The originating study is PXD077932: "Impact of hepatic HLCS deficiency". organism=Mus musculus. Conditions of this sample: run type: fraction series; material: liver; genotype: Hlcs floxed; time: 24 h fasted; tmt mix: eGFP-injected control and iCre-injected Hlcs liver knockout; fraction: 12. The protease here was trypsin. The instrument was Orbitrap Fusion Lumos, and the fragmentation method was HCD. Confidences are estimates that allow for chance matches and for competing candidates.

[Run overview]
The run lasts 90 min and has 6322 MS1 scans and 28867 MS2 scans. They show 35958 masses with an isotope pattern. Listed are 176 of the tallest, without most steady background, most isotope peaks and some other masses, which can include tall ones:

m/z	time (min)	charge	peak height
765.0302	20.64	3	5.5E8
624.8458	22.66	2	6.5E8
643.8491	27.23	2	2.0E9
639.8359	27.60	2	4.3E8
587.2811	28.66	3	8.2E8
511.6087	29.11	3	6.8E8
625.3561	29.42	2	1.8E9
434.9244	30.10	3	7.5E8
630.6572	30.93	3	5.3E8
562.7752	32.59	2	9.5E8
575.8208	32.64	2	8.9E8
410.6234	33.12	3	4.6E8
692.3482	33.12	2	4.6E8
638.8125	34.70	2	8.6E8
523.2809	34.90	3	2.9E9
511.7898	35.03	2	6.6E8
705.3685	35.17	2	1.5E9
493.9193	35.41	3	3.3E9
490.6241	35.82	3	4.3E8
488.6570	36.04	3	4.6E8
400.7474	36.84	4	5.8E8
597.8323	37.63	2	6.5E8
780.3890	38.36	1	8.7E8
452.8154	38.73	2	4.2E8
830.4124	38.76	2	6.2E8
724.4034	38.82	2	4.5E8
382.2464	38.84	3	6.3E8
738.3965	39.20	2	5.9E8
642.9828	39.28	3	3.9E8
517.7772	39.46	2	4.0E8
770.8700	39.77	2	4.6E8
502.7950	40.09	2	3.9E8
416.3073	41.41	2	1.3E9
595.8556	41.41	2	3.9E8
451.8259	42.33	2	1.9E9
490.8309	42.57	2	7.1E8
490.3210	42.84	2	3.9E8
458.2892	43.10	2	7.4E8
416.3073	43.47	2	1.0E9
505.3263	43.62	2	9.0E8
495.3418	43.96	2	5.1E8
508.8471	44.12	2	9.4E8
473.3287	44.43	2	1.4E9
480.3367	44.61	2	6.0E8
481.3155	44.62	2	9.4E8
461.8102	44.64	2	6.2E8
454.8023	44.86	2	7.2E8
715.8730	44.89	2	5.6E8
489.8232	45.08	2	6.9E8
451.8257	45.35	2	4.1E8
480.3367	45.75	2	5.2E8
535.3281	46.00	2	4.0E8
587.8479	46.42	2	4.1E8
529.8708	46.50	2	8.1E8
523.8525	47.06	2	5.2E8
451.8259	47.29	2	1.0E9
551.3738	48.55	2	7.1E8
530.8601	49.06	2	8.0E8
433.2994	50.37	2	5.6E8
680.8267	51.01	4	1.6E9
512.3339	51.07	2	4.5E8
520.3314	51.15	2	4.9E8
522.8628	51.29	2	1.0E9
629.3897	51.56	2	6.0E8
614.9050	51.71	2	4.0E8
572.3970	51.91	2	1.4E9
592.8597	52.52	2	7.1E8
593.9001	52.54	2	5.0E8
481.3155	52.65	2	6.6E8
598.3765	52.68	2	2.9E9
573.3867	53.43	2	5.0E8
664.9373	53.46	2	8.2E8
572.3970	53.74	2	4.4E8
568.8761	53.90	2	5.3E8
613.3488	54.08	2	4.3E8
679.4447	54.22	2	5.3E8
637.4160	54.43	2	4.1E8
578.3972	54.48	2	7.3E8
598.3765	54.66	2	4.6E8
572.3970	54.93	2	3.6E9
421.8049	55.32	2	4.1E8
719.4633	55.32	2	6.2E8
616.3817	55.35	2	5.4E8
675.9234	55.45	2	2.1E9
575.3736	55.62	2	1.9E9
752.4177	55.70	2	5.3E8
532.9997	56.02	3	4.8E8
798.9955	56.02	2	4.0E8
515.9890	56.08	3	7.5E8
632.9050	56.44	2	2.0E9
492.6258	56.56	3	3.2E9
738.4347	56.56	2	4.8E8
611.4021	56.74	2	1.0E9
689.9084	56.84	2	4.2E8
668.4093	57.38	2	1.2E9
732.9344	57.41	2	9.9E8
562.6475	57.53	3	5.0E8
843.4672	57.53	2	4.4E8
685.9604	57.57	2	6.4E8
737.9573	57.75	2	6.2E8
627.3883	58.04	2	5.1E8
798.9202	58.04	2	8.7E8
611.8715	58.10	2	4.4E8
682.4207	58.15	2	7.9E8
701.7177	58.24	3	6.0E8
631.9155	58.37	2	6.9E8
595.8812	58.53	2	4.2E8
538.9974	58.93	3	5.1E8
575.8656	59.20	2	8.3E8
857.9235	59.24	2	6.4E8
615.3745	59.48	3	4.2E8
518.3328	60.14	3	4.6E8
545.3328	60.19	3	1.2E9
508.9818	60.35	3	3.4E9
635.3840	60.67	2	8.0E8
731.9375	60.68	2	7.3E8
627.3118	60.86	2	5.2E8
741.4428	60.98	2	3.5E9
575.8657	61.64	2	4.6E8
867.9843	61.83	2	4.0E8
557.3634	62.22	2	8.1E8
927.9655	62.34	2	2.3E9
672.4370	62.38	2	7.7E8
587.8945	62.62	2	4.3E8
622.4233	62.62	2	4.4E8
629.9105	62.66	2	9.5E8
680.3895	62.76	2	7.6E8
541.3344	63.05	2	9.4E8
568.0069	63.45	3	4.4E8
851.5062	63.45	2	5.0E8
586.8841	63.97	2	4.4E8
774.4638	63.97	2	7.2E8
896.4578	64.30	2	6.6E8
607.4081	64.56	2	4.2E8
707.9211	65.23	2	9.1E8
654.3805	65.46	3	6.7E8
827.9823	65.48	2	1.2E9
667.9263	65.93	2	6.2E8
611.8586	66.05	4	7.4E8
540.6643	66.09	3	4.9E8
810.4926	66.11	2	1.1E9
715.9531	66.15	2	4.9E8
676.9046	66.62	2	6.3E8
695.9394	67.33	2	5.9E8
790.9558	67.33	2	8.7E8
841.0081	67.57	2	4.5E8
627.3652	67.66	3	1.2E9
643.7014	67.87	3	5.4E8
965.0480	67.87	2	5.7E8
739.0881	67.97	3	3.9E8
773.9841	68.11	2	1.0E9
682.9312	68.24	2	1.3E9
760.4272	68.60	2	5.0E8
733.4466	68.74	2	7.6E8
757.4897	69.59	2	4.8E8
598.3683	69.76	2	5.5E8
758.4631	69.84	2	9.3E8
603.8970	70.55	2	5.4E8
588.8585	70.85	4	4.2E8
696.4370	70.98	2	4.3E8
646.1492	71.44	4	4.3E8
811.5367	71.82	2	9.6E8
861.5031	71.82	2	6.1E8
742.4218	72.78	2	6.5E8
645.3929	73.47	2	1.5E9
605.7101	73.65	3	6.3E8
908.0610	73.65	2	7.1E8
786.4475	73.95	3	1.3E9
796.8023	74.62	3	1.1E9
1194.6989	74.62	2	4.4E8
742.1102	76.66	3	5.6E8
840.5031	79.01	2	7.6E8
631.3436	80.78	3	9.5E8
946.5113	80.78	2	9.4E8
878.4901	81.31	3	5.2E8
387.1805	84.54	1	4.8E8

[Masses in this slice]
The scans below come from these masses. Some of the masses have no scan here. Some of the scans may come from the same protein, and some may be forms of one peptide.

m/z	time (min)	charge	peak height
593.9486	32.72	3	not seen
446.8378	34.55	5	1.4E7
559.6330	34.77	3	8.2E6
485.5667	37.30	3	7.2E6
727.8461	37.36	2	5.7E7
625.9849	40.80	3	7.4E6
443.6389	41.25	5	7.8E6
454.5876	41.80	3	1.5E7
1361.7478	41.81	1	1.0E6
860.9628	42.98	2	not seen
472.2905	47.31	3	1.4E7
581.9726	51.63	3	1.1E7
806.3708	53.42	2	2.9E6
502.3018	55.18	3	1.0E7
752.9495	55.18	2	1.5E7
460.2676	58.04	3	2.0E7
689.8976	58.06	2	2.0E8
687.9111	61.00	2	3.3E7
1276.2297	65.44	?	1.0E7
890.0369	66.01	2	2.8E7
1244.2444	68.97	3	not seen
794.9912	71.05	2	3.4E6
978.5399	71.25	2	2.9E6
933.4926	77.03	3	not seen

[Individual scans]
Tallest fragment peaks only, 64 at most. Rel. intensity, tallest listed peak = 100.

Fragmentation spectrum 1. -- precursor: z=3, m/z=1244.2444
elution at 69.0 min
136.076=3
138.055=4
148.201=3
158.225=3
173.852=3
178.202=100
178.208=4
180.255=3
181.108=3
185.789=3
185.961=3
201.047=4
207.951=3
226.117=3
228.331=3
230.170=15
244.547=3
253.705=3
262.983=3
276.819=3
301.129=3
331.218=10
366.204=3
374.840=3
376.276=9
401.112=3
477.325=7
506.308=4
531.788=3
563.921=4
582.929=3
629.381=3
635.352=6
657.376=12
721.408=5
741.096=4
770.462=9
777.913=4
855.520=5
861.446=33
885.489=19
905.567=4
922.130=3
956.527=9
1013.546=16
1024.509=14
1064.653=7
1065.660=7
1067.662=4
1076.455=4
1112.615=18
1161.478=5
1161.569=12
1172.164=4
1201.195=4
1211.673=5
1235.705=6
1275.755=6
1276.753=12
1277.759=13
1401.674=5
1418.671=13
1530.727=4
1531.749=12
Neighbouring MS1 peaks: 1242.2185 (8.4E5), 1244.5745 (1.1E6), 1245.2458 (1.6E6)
Interpreted peaks:
  506.308 y4
  635.352 y5
  861.446 y7
  1024.509 y8
  1161.569 y9
  1418.671 y11
  1531.749 y12
  657.376 b4
  770.462 b5
  885.489 b6
  956.527 b7
  1013.546 b8
  1112.615 b9
  1530.727 b12
  629.381 a4
  136.076 imm. Y
  230.170 intact tag
Peptide: (+229.16)-ALNEIDAGVC(+57.02)EEM(+15.99)TYEEIQEHYPEEFALR
Confidence: confident, 99%

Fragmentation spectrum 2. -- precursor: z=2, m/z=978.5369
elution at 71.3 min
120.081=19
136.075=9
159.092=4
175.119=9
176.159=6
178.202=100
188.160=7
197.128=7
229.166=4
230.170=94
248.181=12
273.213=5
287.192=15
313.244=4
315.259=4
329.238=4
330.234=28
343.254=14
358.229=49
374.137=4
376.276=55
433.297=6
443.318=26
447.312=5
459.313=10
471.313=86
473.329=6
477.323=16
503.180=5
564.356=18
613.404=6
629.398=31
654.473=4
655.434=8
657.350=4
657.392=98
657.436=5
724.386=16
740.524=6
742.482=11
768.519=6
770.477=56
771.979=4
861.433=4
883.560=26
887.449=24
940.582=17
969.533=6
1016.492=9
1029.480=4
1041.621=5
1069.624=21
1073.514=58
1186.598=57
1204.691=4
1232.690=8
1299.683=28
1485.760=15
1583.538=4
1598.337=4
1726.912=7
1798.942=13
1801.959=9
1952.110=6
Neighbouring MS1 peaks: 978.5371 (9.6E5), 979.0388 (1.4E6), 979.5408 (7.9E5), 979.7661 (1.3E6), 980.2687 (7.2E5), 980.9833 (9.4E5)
Interpreted peaks:
  376.276 y1
  477.323 y2
  564.356 y3
  724.386 y4
  887.449 y5
  1016.492 y6
  1073.514 y7
  1186.598 y8
  1299.683 y9
  1485.760 y10
  287.192 b1
  358.229 b2
  471.313 b3
  657.392 b4
  770.477 b5
  883.560 b6
  940.582 b7
  1069.624 b8
  1232.690 b9
  459.313 y2-H2O
  330.234 a2
  443.318 a3
  629.398 a4
  742.482 a5
  1204.691 a9
  969.533 precursor-H2O²⁺
  136.075 imm. Y
  159.092 imm. W
  230.170 intact tag
Peptide: (+229.16)-GALWILGEYC(+57.02)STK(+229.16)
Confidence: confident, 99%

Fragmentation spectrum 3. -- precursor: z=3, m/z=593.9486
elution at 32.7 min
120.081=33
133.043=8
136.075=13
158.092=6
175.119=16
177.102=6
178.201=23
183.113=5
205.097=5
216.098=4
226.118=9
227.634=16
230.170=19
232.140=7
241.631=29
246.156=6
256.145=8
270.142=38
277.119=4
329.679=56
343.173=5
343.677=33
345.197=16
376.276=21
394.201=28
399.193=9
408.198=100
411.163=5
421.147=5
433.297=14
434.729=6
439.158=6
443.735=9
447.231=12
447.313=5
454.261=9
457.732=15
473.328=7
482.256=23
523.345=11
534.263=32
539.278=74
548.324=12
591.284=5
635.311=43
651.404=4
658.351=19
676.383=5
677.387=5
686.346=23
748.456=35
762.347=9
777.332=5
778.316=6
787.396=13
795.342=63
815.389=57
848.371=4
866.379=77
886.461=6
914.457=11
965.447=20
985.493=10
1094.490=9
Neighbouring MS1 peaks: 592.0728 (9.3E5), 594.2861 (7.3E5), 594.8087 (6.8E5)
Interpreted peaks:
  175.119 y1
  232.140 y2
  447.231 y4
  534.263 y5
  635.311 y6
  795.342 y7
  866.379 y8
  965.447 y9
  1094.490 y10
  345.197 b1
  482.256 b2
  241.631 b2²⁺
  539.278 b3
  270.142 b3²⁺
  686.346 b4
  343.677 b4²⁺
  815.389 b5
  408.198 b5²⁺
  914.457 b6
  457.732 b6²⁺
  985.493 b7
  158.092 y1-NH3
  343.173 y3-NH3
  777.332 y7-H2O
  778.316 y7-NH3
  848.371 y8-H2O
  399.193 b5-H2O²⁺
  454.261 a2
  658.351 a4
  787.396 a5
  886.461 a6
  177.102 internal GF-CO
  205.097 internal GF
  216.098 internal SQ
  277.119 internal FE
  120.081 imm. F
  133.043 imm. C(cam)
  230.170 intact tag
Peptide: (+229.16)-DHGFEVAC(+57.02)TSSQGR
Confidence: confident, 99%

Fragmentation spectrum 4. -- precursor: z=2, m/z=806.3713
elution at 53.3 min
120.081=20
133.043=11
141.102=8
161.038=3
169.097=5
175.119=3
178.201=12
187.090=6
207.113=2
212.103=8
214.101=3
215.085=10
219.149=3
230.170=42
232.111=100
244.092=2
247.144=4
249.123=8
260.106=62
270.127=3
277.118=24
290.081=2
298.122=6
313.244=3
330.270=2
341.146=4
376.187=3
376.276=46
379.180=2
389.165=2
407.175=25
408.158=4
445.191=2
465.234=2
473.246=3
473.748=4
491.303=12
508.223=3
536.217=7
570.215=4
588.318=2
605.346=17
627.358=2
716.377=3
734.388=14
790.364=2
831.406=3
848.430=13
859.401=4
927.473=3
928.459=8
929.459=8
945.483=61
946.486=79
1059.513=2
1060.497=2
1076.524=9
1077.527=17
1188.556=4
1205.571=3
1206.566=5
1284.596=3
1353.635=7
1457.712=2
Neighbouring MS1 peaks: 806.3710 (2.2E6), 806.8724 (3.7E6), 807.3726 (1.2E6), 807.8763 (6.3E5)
Interpreted peaks:
  376.276 y1
  491.303 y2
  605.346 y3
  734.388 y4
  848.430 y5
  945.483 y6
  473.246 y6²⁺
  1076.524 y7
  1205.571 y8
  260.106 b2
  407.175 b3
  536.217 b4
  588.318 y3-NH3
  716.377 y4-H2O
  831.406 y5-NH3
  927.473 y6-H2O
  928.459 y6-NH3
  389.165 b3-H2O
  133.043 a1
  232.111 a2
  379.180 a3
  508.223 a4
  212.103 internal PN
  219.149 internal VF-CO
  244.092 internal NE
  247.144 internal VF
  249.123 internal FE-CO
  277.118 internal FE
  341.146 internal PNE
  376.187 internal VFE
  408.158 internal FEM
  570.215 internal PNEND
  120.081 imm. F
  230.170 intact tag
  929.459 y6-NH3 13C
Peptide: C(+57.02)VFEMPNENDK(+229.16)
Confidence: confident, 99%

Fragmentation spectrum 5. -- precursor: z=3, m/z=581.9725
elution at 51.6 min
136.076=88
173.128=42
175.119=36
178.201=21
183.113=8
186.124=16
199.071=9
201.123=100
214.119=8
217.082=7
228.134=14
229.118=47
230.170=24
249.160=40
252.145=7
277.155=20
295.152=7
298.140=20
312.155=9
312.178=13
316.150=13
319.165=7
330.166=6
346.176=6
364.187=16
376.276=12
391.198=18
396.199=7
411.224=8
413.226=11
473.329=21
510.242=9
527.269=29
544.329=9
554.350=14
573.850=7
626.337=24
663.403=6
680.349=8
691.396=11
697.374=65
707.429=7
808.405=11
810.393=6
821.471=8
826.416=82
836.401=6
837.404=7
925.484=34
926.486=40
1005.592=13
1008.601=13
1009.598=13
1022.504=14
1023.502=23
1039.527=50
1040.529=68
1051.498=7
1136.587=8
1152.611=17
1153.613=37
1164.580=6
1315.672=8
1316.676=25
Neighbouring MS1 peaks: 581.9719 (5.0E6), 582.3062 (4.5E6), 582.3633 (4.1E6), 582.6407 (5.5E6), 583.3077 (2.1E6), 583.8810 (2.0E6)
Interpreted peaks:
  175.119 y1
  312.178 y2
  413.226 y3
  527.269 y4
  626.337 y5
  697.374 y6
  826.416 y7
  925.484 y8
  1039.527 y9
  1152.611 y10
  1315.672 y11
  229.118 b2
  316.150 b3
  295.152 y2-NH3
  396.199 y3-NH3
  510.242 y4-NH3
  680.349 y6-NH3
  808.405 y7-H2O
  1022.504 y9-NH3
  298.140 b3-H2O
  411.224 b4-H2O
  201.123 a2
  186.124 internal NV-CO
  199.071 internal ES-H2O
  214.119 internal NV
  217.082 internal ES
  228.134 internal LN
  249.160 internal IY-CO
  277.155 internal IY
  312.155 internal ESI-H2O
  330.166 internal ESI
  346.176 internal SIY-H2O
  364.187 internal SIY
  391.198 internal YLN
  136.076 imm. Y
  926.486 y8 13C
Peptide: VESIYLNVEAVNTHR
Confidence: confident, 99%

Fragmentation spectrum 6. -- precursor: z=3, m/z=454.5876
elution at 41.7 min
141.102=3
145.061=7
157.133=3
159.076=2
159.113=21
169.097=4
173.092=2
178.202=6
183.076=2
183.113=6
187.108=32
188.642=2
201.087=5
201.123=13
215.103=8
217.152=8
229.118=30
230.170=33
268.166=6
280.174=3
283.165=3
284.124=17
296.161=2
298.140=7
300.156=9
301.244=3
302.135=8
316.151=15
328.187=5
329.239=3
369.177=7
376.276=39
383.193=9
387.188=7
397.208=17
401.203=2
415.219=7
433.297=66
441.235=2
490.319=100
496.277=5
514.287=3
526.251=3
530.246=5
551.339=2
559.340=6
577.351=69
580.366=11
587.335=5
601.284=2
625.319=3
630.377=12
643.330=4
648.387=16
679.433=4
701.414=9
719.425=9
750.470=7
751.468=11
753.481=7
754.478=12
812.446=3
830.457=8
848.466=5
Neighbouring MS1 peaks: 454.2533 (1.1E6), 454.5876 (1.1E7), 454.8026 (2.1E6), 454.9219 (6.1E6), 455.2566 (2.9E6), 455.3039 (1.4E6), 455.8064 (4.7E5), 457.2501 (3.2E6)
Interpreted peaks:
  376.276 y1
  188.642 y1²⁺
  433.297 y2
  217.152 y2²⁺
  490.319 y3
  577.351 y4
  648.387 y5
  719.425 y6
  848.466 y7
  229.118 b2
  328.187 b3
  415.219 b4
  514.287 b5
  643.330 b6
  559.340 y4-H2O
  280.174 y4-H2O²⁺
  630.377 y5-H2O
  701.414 y6-H2O
  830.457 y7-H2O
  397.208 b4-H2O
  496.277 b5-H2O
  625.319 b6-H2O
  201.123 a2
  145.061 internal SG
  159.076 internal AS
  159.113 internal VS-CO
  169.097 internal VS-H2O
  173.092 internal EA-CO
  183.076 internal EA-H2O
  187.108 internal VS
  201.087 internal EA
  215.103 internal DV
  284.124 internal DVS-H2O
  298.140 internal SVE-H2O
  300.156 internal VEA
  302.135 internal DVS
  316.151 internal SVE
  387.188 internal SVEA
  401.203 internal DVSV
  230.170 intact tag
Peptide: IDVSVEAASGGK(+229.16)
Confidence: confident, 99%

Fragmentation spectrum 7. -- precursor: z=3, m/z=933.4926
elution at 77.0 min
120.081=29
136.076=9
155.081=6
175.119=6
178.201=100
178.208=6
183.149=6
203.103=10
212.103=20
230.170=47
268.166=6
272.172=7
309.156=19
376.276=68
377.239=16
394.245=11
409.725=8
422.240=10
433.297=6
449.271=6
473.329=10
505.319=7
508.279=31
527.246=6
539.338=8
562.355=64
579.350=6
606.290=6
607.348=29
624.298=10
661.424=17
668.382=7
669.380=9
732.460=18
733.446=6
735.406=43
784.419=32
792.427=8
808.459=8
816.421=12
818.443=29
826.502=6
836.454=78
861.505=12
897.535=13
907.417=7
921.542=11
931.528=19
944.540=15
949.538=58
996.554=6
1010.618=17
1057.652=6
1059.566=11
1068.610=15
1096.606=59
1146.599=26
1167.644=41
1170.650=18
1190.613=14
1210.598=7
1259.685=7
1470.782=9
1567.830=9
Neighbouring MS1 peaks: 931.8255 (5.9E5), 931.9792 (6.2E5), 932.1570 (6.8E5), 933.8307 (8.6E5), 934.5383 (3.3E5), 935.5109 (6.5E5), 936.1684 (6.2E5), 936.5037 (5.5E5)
Interpreted peaks:
  376.276 y1
  562.355 y2
  661.424 y3
  732.460 y4
  861.505 y5
  1210.598 y8
  816.421 y12²⁺
  377.239 b1
  508.279 b2
  607.348 b3
  735.406 b4
  836.454 b5
  949.538 b6
  1096.606 b7
  1167.644 b8
  944.540 y6-CH4SO
  1059.566 y7-CH4SO
  1146.599 y8-CH4SO
  1259.685 y9-CH4SO
  1470.782 y11-CH4SO
  1567.830 y12-CH4SO
  784.419 y12-CH4SO²⁺
  818.443 b5-H2O
  931.528 b6-H2O
  579.350 a3
  808.459 a5
  921.542 a6
  1068.610 a7
  212.103 internal PN
  309.156 internal PPN
  422.240 internal PPNI
  527.246 internal PNISD
  624.298 internal PPNISD
  120.081 imm. F
  230.170 intact tag
Peptide: (+229.16)-FMVQTIFAPPNISDM(+15.99)EAVWK(+229.16)
Confidence: confident, 99%

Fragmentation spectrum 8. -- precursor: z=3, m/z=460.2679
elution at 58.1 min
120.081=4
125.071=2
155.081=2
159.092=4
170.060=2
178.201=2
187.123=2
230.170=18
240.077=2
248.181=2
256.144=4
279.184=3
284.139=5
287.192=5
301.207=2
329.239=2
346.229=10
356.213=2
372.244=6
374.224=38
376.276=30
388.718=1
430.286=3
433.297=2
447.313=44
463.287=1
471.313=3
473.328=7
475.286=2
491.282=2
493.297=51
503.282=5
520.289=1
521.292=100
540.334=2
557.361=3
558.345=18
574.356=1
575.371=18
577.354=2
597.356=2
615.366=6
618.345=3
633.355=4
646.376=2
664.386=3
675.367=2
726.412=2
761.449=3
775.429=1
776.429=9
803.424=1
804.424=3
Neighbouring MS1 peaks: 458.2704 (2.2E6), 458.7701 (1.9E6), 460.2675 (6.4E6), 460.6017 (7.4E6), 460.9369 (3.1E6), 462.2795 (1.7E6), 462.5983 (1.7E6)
Interpreted peaks:
  376.276 y1
  447.313 y2
  575.371 y3
  761.449 y4
  287.192 b1
  374.224 b2
  521.292 b3
  618.345 b4
  804.424 b5
  430.286 y2-NH3
  557.361 y3-H2O
  558.345 y3-NH3
  356.213 b2-H2O
  346.229 a2
  493.297 a3
  776.429 a5
  256.144 internal PW-CO
  284.139 internal PW
  120.081 imm. F
  159.092 imm. W
  230.170 intact tag
Peptide: (+229.16)-GSFPWQAK(+229.16)
Confidence: confident, 99%

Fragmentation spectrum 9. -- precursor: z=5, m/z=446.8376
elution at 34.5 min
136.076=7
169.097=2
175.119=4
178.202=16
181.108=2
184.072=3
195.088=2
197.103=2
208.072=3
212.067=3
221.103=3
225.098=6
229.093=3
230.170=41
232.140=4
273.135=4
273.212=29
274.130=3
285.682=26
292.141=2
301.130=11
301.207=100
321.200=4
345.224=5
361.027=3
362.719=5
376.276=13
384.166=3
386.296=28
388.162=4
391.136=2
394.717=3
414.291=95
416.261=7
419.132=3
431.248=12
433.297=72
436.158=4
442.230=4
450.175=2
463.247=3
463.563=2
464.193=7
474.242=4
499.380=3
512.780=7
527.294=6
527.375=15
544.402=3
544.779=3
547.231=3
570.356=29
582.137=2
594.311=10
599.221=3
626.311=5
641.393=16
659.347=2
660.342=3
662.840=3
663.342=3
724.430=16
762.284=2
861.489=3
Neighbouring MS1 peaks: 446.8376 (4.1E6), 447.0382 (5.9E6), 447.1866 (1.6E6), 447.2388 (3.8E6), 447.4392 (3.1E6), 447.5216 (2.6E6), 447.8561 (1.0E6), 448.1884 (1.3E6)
Interpreted peaks:
  376.276 y1
  433.297 y2
  570.356 y3
  285.682 y3²⁺
  641.393 y4
  321.200 y4²⁺
  394.717 y5²⁺
  463.247 y6²⁺
  544.779 y7²⁺
  626.311 y8²⁺
  463.563 y9³⁺
  301.207 b1
  414.291 b2
  527.375 b3
  724.430 y5-CH4SO
  362.719 y5-CH4SO²⁺
  861.489 y6-CH4SO
  431.248 y6-CH4SO²⁺
  512.780 y7-CH4SO²⁺
  594.311 y8-CH4SO²⁺
  273.212 a1
  386.296 a2
  499.380 a3
  195.088 internal HG
  197.103 internal SH-CO
  225.098 internal SH
  229.093 internal NN
  273.135 internal HY-CO
  301.130 internal HY
  388.162 internal SHY
  464.193 internal HYY
  136.076 imm. Y
  230.170 intact tag
Peptide: (+229.16)-ALLNNSHYYHM(+15.99)AHGK(+229.16)
Confidence: confident, 99%

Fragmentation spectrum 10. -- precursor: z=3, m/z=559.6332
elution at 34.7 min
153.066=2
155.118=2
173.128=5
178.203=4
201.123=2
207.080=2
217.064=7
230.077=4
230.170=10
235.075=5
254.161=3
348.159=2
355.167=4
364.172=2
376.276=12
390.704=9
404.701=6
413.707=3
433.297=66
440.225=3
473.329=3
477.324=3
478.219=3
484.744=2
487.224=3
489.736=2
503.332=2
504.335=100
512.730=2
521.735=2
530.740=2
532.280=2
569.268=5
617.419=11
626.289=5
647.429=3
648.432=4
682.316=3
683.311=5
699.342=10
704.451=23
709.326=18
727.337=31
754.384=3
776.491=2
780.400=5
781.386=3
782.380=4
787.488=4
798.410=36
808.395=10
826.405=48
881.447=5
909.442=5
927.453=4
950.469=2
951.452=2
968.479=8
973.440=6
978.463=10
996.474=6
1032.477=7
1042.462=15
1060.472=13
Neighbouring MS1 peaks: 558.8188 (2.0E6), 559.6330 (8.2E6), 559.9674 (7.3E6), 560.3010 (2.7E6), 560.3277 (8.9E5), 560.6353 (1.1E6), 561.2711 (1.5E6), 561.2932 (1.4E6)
Interpreted peaks:
  376.276 y1
  433.297 y2
  504.335 y3
  617.419 y4
  704.451 y5
  254.161 b2
  440.225 b4
  569.268 b5
  626.289 b6
  727.337 b7
  364.172 b7²⁺
  826.405 b8
  413.707 b8²⁺
  973.440 b9
  487.224 b9²⁺
  1060.472 b10
  530.740 b10²⁺
  787.488 y6-CH4SO
  709.326 b7-H2O
  355.167 b7-H2O²⁺
  808.395 b8-H2O
  404.701 b8-H2O²⁺
  909.442 b9-CH4SO
  478.219 b9-H2O²⁺
  996.474 b10-CH4SO
  1042.462 b10-H2O
  521.735 b10-H2O²⁺
  699.342 a7
  798.410 a8
  1032.477 a10
  173.128 internal TV-CO
  201.123 internal TV
  207.080 internal M(+15.99)S-CO
  217.064 internal M(+15.99)S-H2O
  235.075 internal M(+15.99)S
  348.159 internal TVM(+15.99)
  230.170 intact tag
Peptide: RPGEEGTVM(+15.99)SLAGK(+229.16)
Confidence: confident, 99%

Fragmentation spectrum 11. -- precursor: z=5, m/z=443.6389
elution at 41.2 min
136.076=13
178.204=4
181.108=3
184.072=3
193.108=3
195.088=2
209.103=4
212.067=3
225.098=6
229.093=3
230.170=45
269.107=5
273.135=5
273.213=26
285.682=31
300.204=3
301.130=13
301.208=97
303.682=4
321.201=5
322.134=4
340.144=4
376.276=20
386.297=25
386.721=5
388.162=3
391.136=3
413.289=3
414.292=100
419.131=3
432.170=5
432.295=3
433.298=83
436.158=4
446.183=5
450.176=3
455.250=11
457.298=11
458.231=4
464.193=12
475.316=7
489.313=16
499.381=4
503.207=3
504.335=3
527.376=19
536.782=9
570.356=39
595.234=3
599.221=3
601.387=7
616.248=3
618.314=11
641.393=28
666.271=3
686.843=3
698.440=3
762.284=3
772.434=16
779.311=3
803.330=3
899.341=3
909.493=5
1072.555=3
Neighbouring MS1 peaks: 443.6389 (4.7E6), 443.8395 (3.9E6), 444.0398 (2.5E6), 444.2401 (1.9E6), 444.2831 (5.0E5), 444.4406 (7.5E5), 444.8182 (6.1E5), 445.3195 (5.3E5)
Relative to scan 9, this peptide measures about 15.99 Da lighter. The peaks in common include scan 9's b2, b3, y1, y2, y3, y3²⁺, y4 and y4²⁺. Shifted by that mass, divided by the ion's charge: scan 9's y5²⁺ to 386.721, y6²⁺ to 455.250, y7²⁺ to 536.782, y8²⁺ to 618.314, y9³⁺ to 458.231.
Interpreted peaks:
  376.276 y1
  433.298 y2
  570.356 y3
  285.682 y3²⁺
  641.393 y4
  321.201 y4²⁺
  772.434 y5
  386.721 y5²⁺
  909.493 y6
  455.250 y6²⁺
  1072.555 y7
  536.782 y7²⁺
  618.314 y8²⁺
  686.843 y9²⁺
  458.231 y9³⁺
  301.208 b1
  414.292 b2
  527.376 b3
  273.213 a1
  386.297 a2
  499.381 a3
  181.108 internal AH-CO
  195.088 internal HG
  209.103 internal AH
  225.098 internal SH
  229.093 internal NN
  269.107 internal HM
  273.135 internal HY-CO
  301.130 internal HY
  340.144 internal HMA
  388.162 internal SHY
  432.170 internal YHM
  464.193 internal HYY
  503.207 internal YHMA
  595.234 internal YYHM
  136.076 imm. Y
  230.170 intact tag
Peptide: (+229.16)-ALLNNSHYYHMAHGK(+229.16)
Confidence: confident, 99%

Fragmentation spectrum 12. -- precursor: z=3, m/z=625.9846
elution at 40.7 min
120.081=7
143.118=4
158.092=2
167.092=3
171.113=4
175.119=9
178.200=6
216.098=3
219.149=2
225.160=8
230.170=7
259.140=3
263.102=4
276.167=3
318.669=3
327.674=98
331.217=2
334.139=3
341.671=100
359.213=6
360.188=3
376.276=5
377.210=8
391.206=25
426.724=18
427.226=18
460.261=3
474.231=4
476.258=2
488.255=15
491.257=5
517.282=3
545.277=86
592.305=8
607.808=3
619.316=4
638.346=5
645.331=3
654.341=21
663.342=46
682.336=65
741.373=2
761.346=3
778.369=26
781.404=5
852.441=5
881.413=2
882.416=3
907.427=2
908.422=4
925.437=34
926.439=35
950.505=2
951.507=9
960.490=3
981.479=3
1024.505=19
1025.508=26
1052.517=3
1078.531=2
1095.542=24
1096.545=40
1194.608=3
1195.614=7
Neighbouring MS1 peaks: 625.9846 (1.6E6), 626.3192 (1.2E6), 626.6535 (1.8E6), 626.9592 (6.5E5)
Interpreted peaks:
  175.119 y1
  276.167 y2
  377.210 y3
  491.257 y4
  592.305 y5
  663.342 y6
  778.369 y7
  925.437 y8
  1024.505 y9
  1095.542 y10
  1194.608 y11
  359.213 b1
  488.255 b2
  545.277 b3
  682.336 b4
  341.671 b4²⁺
  781.404 b5
  391.206 b5²⁺
  852.441 b6
  426.724 b6²⁺
  951.507 b7
  476.258 b7²⁺
  158.092 y1-NH3
  259.140 y2-NH3
  360.188 y3-NH3
  474.231 y4-NH3
  645.331 y6-H2O
  761.346 y7-NH3
  907.427 y8-H2O
  331.217 a1
  460.261 a2
  517.282 a3
  654.341 a4
  143.118 internal VA-CO
  171.113 internal VA
  216.098 internal TN
  263.102 internal FD
  334.139 internal FDA
  120.081 imm. F
  230.170 intact tag
  427.226 b6²⁺ 13C
  926.439 y8 13C
Peptide: (+229.16)-EEGHVAVFDATNTTR
Confidence: confident, 99%

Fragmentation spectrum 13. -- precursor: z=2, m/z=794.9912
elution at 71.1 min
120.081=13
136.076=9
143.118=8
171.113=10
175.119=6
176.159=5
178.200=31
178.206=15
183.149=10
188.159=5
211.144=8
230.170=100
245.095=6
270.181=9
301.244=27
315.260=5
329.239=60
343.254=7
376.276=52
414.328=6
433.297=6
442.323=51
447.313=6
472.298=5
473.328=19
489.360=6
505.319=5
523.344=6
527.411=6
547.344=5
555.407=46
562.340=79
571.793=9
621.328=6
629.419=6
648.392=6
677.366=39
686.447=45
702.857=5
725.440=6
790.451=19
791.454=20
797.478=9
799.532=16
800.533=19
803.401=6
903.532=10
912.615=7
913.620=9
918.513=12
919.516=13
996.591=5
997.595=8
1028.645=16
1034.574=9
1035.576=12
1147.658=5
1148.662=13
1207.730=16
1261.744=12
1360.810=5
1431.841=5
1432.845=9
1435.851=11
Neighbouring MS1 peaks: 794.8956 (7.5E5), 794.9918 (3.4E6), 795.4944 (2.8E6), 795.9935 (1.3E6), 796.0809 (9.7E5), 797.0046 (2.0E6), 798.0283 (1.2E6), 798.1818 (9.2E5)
Interpreted peaks:
  376.276 y1
  505.319 y2
  562.340 y3
  677.366 y4
  790.451 y5
  903.532 y6
  1034.574 y7
  1147.658 y8
  329.239 b1
  442.323 b2
  555.407 b3
  686.447 b4
  799.532 b5
  912.615 b6
  301.244 a1
  414.328 a2
  527.411 a3
  230.170 intact tag
Peptide: (+229.16)-VIIMILN(+0.98)GEK(+229.16)
Confidence: confident, 99%

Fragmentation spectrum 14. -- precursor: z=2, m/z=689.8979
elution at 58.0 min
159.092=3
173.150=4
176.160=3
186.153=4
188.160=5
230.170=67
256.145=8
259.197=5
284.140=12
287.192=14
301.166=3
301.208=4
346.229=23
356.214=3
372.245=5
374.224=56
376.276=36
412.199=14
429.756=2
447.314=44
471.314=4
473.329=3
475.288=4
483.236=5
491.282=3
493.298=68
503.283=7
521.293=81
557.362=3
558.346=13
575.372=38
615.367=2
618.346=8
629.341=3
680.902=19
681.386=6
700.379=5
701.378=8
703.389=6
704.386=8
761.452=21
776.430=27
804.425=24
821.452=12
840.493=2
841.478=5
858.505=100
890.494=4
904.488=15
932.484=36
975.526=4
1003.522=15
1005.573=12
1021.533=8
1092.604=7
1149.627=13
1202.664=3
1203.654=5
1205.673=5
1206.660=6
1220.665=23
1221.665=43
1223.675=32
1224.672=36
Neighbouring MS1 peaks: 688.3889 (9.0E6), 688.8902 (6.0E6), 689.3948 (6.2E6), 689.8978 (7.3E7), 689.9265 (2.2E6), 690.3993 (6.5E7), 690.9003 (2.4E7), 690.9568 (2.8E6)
Same neutral mass as scan 8, in a different charge state and at about the same time. Recurring here: that scan's b2, b3, b4, b5, y1, y2, y3 and y4.
Interpreted peaks:
  376.276 y1
  447.314 y2
  575.372 y3
  761.452 y4
  858.505 y5
  429.756 y5²⁺
  1005.573 y6
  1092.604 y7
  287.192 b1
  374.224 b2
  521.293 b3
  618.346 b4
  804.425 b5
  932.484 b6
  1003.522 b7
  557.362 y3-H2O
  558.346 y3-NH3
  841.478 y5-NH3
  356.214 b2-H2O
  259.197 a1
  346.229 a2
  493.298 a3
  776.430 a5
  904.488 a6
  975.526 a7
  681.386 precursor-NH3²⁺
  256.145 internal PW-CO
  284.140 internal PW
  412.199 internal PWQ
  483.236 internal PWQA
  159.092 imm. W
  230.170 intact tag
Peptide: (+229.16)-GSFPWQAK(+229.16)
Confidence: confident, 99%

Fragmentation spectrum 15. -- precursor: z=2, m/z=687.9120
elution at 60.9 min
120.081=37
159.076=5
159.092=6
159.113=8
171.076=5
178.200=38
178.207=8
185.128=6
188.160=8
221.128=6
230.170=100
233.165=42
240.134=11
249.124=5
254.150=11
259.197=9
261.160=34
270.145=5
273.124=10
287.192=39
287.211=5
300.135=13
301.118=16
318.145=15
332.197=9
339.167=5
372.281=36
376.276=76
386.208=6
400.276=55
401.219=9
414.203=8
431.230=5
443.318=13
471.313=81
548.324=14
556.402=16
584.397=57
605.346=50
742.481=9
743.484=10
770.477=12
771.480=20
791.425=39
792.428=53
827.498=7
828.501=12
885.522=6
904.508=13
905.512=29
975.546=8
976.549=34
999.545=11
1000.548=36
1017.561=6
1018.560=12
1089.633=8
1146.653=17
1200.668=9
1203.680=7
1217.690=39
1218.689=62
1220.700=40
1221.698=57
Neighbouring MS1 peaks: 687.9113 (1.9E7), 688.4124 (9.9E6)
Interpreted peaks:
  376.276 y1
  548.324 y3
  605.346 y4
  791.425 y5
  904.508 y6
  975.546 y7
  287.192 b1
  400.276 b2
  471.313 b3
  584.397 b4
  770.477 b5
  827.498 b6
  999.545 b8
  259.197 a1
  372.281 a2
  443.318 a3
  556.402 a4
  742.481 a5
  159.092 imm. W
  230.170 intact tag
Peptide: (+229.16)-GIALWGGDK(+229.16)
Confidence: confident, 99%

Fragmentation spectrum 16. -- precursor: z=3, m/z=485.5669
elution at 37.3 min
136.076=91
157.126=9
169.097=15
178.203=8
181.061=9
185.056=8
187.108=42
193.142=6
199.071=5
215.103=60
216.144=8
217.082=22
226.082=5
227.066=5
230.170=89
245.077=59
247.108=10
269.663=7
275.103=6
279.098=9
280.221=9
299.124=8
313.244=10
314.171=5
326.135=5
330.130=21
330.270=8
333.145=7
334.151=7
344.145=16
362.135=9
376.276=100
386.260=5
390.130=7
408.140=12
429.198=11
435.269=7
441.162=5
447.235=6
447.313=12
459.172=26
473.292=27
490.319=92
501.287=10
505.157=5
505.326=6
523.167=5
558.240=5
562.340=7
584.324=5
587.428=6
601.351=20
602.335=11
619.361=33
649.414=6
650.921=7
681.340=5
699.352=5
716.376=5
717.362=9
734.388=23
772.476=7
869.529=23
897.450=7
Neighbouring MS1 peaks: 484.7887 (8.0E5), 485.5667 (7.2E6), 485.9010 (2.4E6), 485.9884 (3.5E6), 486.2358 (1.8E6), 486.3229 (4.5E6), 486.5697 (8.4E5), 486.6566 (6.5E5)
Interpreted peaks:
  376.276 y1
  490.319 y2
  619.361 y3
  734.388 y4
  897.450 y5
  215.103 b2
  314.171 b3
  429.198 b4
  558.240 b5
  473.292 y2-NH3
  601.351 y3-H2O
  602.335 y3-NH3
  716.376 y4-H2O
  717.362 y4-NH3
  187.108 a2
  217.082 internal DE-CO
  227.066 internal DE-H2O
  245.077 internal DE
  279.098 internal YD
  326.135 internal VDE-H2O
  330.130 internal DVD
  344.145 internal VDE
  390.130 internal DEY-H2O
  408.140 internal DEY
  459.172 internal DVDE
  523.167 internal DEYD
  136.076 imm. Y
  230.170 intact tag
Peptide: VDVDEYDENK(+229.16)
Confidence: confident, 99%

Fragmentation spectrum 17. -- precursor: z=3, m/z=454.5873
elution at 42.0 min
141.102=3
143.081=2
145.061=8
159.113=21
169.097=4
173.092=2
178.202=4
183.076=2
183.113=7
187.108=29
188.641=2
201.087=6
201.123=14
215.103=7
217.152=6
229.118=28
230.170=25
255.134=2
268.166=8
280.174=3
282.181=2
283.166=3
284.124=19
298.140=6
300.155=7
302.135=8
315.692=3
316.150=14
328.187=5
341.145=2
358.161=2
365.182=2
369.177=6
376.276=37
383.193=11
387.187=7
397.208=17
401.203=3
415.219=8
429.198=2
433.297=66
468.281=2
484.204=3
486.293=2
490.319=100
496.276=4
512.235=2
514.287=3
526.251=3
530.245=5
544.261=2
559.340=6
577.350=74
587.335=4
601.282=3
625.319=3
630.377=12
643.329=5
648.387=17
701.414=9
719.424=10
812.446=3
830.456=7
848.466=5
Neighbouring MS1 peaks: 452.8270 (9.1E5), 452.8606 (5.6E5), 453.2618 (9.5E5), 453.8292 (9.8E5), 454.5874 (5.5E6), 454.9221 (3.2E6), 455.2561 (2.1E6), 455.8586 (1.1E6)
The same precursor as scan 6 and at about the same time. Recurring here: scan 6's y1²⁺, y2, y2²⁺, y3, y4, y5, y6 and y7.
Interpreted peaks:
  376.276 y1
  188.641 y1²⁺
  433.297 y2
  217.152 y2²⁺
  490.319 y3
  577.350 y4
  648.387 y5
  719.424 y6
  848.466 y7
  229.118 b2
  328.187 b3
  415.219 b4
  514.287 b5
  643.329 b6
  559.340 y4-H2O
  280.174 y4-H2O²⁺
  630.377 y5-H2O
  315.692 y5-H2O²⁺
  701.414 y6-H2O
  830.456 y7-H2O
  397.208 b4-H2O
  496.276 b5-H2O
  625.319 b6-H2O
  201.123 a2
  486.293 a5
  143.081 internal AA
  145.061 internal SG
  159.113 internal VS-CO
  169.097 internal VS-H2O
  173.092 internal EA-CO
  183.076 internal EA-H2O
  187.108 internal VS
  201.087 internal EA
  215.103 internal DV
  284.124 internal DVS-H2O
  298.140 internal SVE-H2O
  300.155 internal VEA
  302.135 internal DVS
  316.150 internal SVE
  387.187 internal SVEA
  401.203 internal DVSV
  230.170 intact tag
Peptide: IDVSVEAASGGK(+229.16)
Confidence: confident, 99%

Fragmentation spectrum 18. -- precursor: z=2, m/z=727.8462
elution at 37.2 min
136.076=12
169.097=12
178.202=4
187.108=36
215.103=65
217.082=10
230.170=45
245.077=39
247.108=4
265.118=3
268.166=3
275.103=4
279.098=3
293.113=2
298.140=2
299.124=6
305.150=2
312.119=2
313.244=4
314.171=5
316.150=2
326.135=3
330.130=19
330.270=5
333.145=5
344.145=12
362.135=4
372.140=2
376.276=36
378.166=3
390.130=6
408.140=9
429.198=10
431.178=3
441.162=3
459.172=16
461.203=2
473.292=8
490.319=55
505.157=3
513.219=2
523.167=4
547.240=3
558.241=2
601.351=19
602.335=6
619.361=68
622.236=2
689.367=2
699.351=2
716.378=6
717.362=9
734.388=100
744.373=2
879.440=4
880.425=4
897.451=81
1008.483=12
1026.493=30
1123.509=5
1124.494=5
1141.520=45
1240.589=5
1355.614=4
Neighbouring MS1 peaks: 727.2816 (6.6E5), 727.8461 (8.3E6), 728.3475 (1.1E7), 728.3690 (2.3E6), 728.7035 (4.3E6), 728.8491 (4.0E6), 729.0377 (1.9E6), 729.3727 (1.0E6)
The same neutral mass as scan 16, at another charge and at about the same time. The peaks in common include that scan's b3, b4, b5, y1, y2, y3, y4 and y5.
Interpreted peaks:
  376.276 y1
  490.319 y2
  619.361 y3
  734.388 y4
  897.451 y5
  1026.493 y6
  1141.520 y7
  1240.589 y8
  1355.614 y9
  215.103 b2
  314.171 b3
  429.198 b4
  558.241 b5
  473.292 y2-NH3
  601.351 y3-H2O
  602.335 y3-NH3
  716.378 y4-H2O
  717.362 y4-NH3
  879.440 y5-H2O
  880.425 y5-NH3
  1008.483 y6-H2O
  1123.509 y7-H2O
  1124.494 y7-NH3
  187.108 a2
  217.082 internal DE-CO
  245.077 internal DE
  265.118 internal EY-CO
  275.103 internal EY-H2O
  279.098 internal YD
  293.113 internal EY
  326.135 internal VDE-H2O
  330.130 internal DVD
  344.145 internal VDE
  390.130 internal DEY-H2O
  408.140 internal DEY
  459.172 internal DVDE
  523.167 internal DEYD
  136.076 imm. Y
  230.170 intact tag
Peptide: VDVDEYDENK(+229.16)
Confidence: confident, 99%

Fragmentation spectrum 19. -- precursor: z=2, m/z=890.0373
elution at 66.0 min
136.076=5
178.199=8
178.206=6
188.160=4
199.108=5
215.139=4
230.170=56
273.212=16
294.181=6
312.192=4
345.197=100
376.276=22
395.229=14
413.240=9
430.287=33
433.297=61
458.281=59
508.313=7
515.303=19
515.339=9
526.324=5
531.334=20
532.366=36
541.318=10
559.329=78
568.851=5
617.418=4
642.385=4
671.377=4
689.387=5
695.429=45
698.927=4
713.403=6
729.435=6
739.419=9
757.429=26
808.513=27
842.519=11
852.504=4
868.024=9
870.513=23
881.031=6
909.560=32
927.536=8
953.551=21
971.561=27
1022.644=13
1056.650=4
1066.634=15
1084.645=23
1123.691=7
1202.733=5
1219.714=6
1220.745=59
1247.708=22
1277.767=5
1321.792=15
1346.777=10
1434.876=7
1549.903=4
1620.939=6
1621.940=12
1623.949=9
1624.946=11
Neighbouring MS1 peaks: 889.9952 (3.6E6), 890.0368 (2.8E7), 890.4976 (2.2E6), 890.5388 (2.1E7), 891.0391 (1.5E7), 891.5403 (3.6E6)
Interpreted peaks:
  376.276 y1
  433.297 y2
  532.366 y3
  695.429 y4
  808.513 y5
  909.560 y6
  1022.644 y7
  1123.691 y8
  1220.745 y9
  1321.792 y10
  1434.876 y11
  345.197 b1
  458.281 b2
  559.329 b3
  757.429 b5
  870.513 b6
  971.561 b7
  1084.645 b8
  1247.708 b9
  1346.777 b10
  515.339 y3-NH3
  1202.733 y9-H2O
  541.318 b3-H2O
  739.419 b5-H2O
  852.504 b6-H2O
  953.551 b7-H2O
  1066.634 b8-H2O
  430.287 a2
  531.334 a3
  729.435 a5
  842.519 a6
  1056.650 a8
  1219.714 a9
  881.031 precursor-H2O²⁺
  199.108 internal TP
  215.139 internal IT
  294.181 internal ITP-H2O
  312.192 internal ITP
  413.240 internal ITPT
  526.324 internal PTLTL
  689.387 internal PTLTLY
  136.076 imm. Y
  230.170 intact tag
Peptide: (+229.16)-DITPTLTLYVGK(+229.16)
Confidence: confident, 99%

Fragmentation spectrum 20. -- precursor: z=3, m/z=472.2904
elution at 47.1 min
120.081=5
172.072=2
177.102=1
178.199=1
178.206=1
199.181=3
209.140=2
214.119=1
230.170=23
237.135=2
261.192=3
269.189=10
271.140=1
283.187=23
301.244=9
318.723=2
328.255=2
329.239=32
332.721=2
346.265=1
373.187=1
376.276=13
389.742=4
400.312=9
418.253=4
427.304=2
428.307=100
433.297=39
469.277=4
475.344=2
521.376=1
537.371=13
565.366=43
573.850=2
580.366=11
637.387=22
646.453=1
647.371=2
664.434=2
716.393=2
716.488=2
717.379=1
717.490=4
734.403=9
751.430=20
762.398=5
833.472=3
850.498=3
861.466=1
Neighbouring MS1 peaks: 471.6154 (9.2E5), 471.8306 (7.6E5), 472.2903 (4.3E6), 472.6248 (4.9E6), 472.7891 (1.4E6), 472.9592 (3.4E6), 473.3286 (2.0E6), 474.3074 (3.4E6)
Interpreted peaks:
  376.276 y1
  433.297 y2
  580.366 y3
  637.387 y4
  751.430 y5
  850.498 y6
  329.239 b1
  428.307 b2
  565.366 b3
  283.187 b3²⁺
  664.434 b4
  332.721 b4²⁺
  389.742 b5²⁺
  418.253 b6²⁺
  734.403 y5-NH3
  833.472 y6-NH3
  301.244 a1
  400.312 a2
  537.371 a3
  172.072 internal NG
  209.140 internal VH-CO
  214.119 internal VN
  237.135 internal VH
  271.140 internal VNG
  120.081 imm. F
  230.170 intact tag
Peptide: (+229.16)-VVHVNGFGK(+229.16)
Confidence: confident, 99%

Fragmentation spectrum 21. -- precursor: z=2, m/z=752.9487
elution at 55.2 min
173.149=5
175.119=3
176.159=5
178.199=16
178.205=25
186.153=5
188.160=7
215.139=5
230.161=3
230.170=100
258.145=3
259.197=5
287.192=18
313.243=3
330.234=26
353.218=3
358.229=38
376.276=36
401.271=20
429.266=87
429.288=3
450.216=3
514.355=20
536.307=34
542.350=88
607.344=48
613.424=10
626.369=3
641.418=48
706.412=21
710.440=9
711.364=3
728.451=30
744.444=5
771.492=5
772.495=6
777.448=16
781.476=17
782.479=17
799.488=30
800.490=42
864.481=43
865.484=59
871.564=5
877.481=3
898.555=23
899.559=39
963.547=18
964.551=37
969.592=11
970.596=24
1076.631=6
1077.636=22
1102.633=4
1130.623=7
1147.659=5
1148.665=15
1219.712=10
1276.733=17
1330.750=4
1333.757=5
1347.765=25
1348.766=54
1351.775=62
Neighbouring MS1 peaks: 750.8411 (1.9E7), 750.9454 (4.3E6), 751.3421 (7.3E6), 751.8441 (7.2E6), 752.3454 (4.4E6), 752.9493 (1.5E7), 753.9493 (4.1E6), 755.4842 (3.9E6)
Interpreted peaks:
  376.276 y1
  536.307 y2
  607.344 y3
  706.412 y4
  777.448 y5
  864.481 y6
  963.547 y7
  1076.631 y8
  287.192 b1
  358.229 b2
  429.266 b3
  542.350 b4
  641.418 b5
  728.451 b6
  799.488 b7
  898.555 b8
  969.592 b9
  710.440 b6-H2O
  781.476 b7-H2O
  259.197 a1
  330.234 a2
  401.271 a3
  514.355 a4
  613.424 a5
  771.492 a7
  258.145 internal VSA
  230.170 intact tag
  782.479 b7-H2O 13C
Peptide: (+229.16)-GAALVSAVAC(+57.02)K(+229.16)
Confidence: confident, 99%

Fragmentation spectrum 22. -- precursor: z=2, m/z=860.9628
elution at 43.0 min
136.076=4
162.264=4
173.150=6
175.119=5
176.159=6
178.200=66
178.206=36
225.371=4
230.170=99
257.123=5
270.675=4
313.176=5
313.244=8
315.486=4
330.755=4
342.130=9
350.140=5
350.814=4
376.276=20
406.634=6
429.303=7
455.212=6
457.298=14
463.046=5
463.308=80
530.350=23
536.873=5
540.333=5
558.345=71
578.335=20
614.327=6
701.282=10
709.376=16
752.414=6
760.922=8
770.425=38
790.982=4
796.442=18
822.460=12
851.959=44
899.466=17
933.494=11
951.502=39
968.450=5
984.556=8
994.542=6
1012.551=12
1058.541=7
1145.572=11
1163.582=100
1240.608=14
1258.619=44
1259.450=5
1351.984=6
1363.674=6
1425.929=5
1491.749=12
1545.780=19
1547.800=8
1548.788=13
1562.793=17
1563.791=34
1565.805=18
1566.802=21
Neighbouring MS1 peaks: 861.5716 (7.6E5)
Interpreted peaks:
  376.276 y1
  463.308 y2
  578.335 y3
  709.376 y4
  822.460 y5
  951.502 y6
  1163.582 y8
  760.922 y9²⁺
  796.442 y10²⁺
  558.345 b3
  770.425 b5
  899.466 b6
  1012.551 b7
  1258.619 b9
  933.494 y6-H2O
  1145.572 y8-H2O
  540.333 b3-H2O
  752.414 b5-H2O
  994.542 b7-H2O
  1240.608 b9-H2O
  530.350 a3
  984.556 a7
  851.959 precursor-H2O²⁺
  342.130 internal PDE
  429.303 internal AK(+229.16)
  455.212 internal PDEL
  701.282 internal PDELMD
  230.170 intact tag
Peptide: EAK(+229.16)PDELMDSK(+229.16)
Confidence: confident, 99%

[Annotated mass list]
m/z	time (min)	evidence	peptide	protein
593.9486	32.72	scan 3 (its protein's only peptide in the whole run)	(+229.16)-DHGFEVAC(+57.02)TSSQGR	Casp9 (rests on one peptide)
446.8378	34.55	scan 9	(+229.16)-ALLNNSHYYHM(+15.99)AHGK(+229.16)	Dld
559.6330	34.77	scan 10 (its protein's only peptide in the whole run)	RPGEEGTVM(+15.99)SLAGK(+229.16)	Tomm40 (rests on one peptide)
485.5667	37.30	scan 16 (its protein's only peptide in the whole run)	VDVDEYDENK(+229.16)	Arpc5 (rests on one peptide)
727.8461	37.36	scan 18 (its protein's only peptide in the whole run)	VDVDEYDENK(+229.16)	Arpc5 (rests on one peptide)
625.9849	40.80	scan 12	(+229.16)-EEGHVAVFDATNTTR	Pfkfb1
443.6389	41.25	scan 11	(+229.16)-ALLNNSHYYHMAHGK(+229.16)	Dld
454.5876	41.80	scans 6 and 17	IDVSVEAASGGK(+229.16)	Dld
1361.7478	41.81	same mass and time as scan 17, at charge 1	IDVSVEAASGGK(+229.16)	Dld
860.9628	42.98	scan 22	EAK(+229.16)PDELMDSK(+229.16)	Vapa
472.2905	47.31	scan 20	(+229.16)-VVHVNGFGK(+229.16)	Dld
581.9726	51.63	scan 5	VESIYLNVEAVNTHR	Pfkfb1
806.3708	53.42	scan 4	C(+57.02)VFEMPNENDK(+229.16)	Vapa
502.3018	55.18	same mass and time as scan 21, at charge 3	(+229.16)-GAALVSAVAC(+57.02)K(+229.16)	Gck
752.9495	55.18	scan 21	(+229.16)-GAALVSAVAC(+57.02)K(+229.16)	Gck
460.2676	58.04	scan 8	(+229.16)-GSFPWQAK(+229.16)	Hp
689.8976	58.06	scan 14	(+229.16)-GSFPWQAK(+229.16)	Hp
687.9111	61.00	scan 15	(+229.16)-GIALWGGDK(+229.16)	Eif3b
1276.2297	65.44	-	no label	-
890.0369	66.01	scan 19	(+229.16)-DITPTLTLYVGK(+229.16)	Hp
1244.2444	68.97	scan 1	(+229.16)-ALNEIDAGVC(+57.02)EEM(+15.99)TYEEIQEHYPEEFALR	Pfkfb1
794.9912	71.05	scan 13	(+229.16)-VIIMILN(+0.98)GEK(+229.16)	Copb1
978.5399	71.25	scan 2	(+229.16)-GALWILGEYC(+57.02)STK(+229.16)	Copb1
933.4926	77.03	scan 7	(+229.16)-FMVQTIFAPPNISDM(+15.99)EAVWK(+229.16)	Vapa

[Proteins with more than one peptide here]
- Scans 1, 5 and 12: 3 peptides of 6-phosphofructo-2-kinase/fructose-2,6-bisphosphatase 1 (Pfkfb1, P70266). These scans cover residues 123-137, 325-353 and 434-448 of its 471 residues.
- Scans 2 and 13: 2 peptides of Coatomer subunit beta (Copb1, Q9JIF7). These scans cover residues 45-54 and 457-469 of its 953 residues.
- Scans 4, 7 and 22: 3 peptides of Vesicle-associated membrane protein-associated protein A (Vapa, Q9WV55). These scans cover residues 95-125 and 128-138 of its 249 residues.
- Scans 6, 9, 11, 17 and 20: 3 peptides of Dihydrolipoyl dehydrogenase, mitochondrial (Dld, O08749). These scans cover residues 90-104, 147-155 and 289-300 of its 509 residues.
- Scans 8, 14 and 19: 2 peptides of Haptoglobin (Hp, Q61646). These scans cover residues 112-119 and 157-168 of its 347 residues.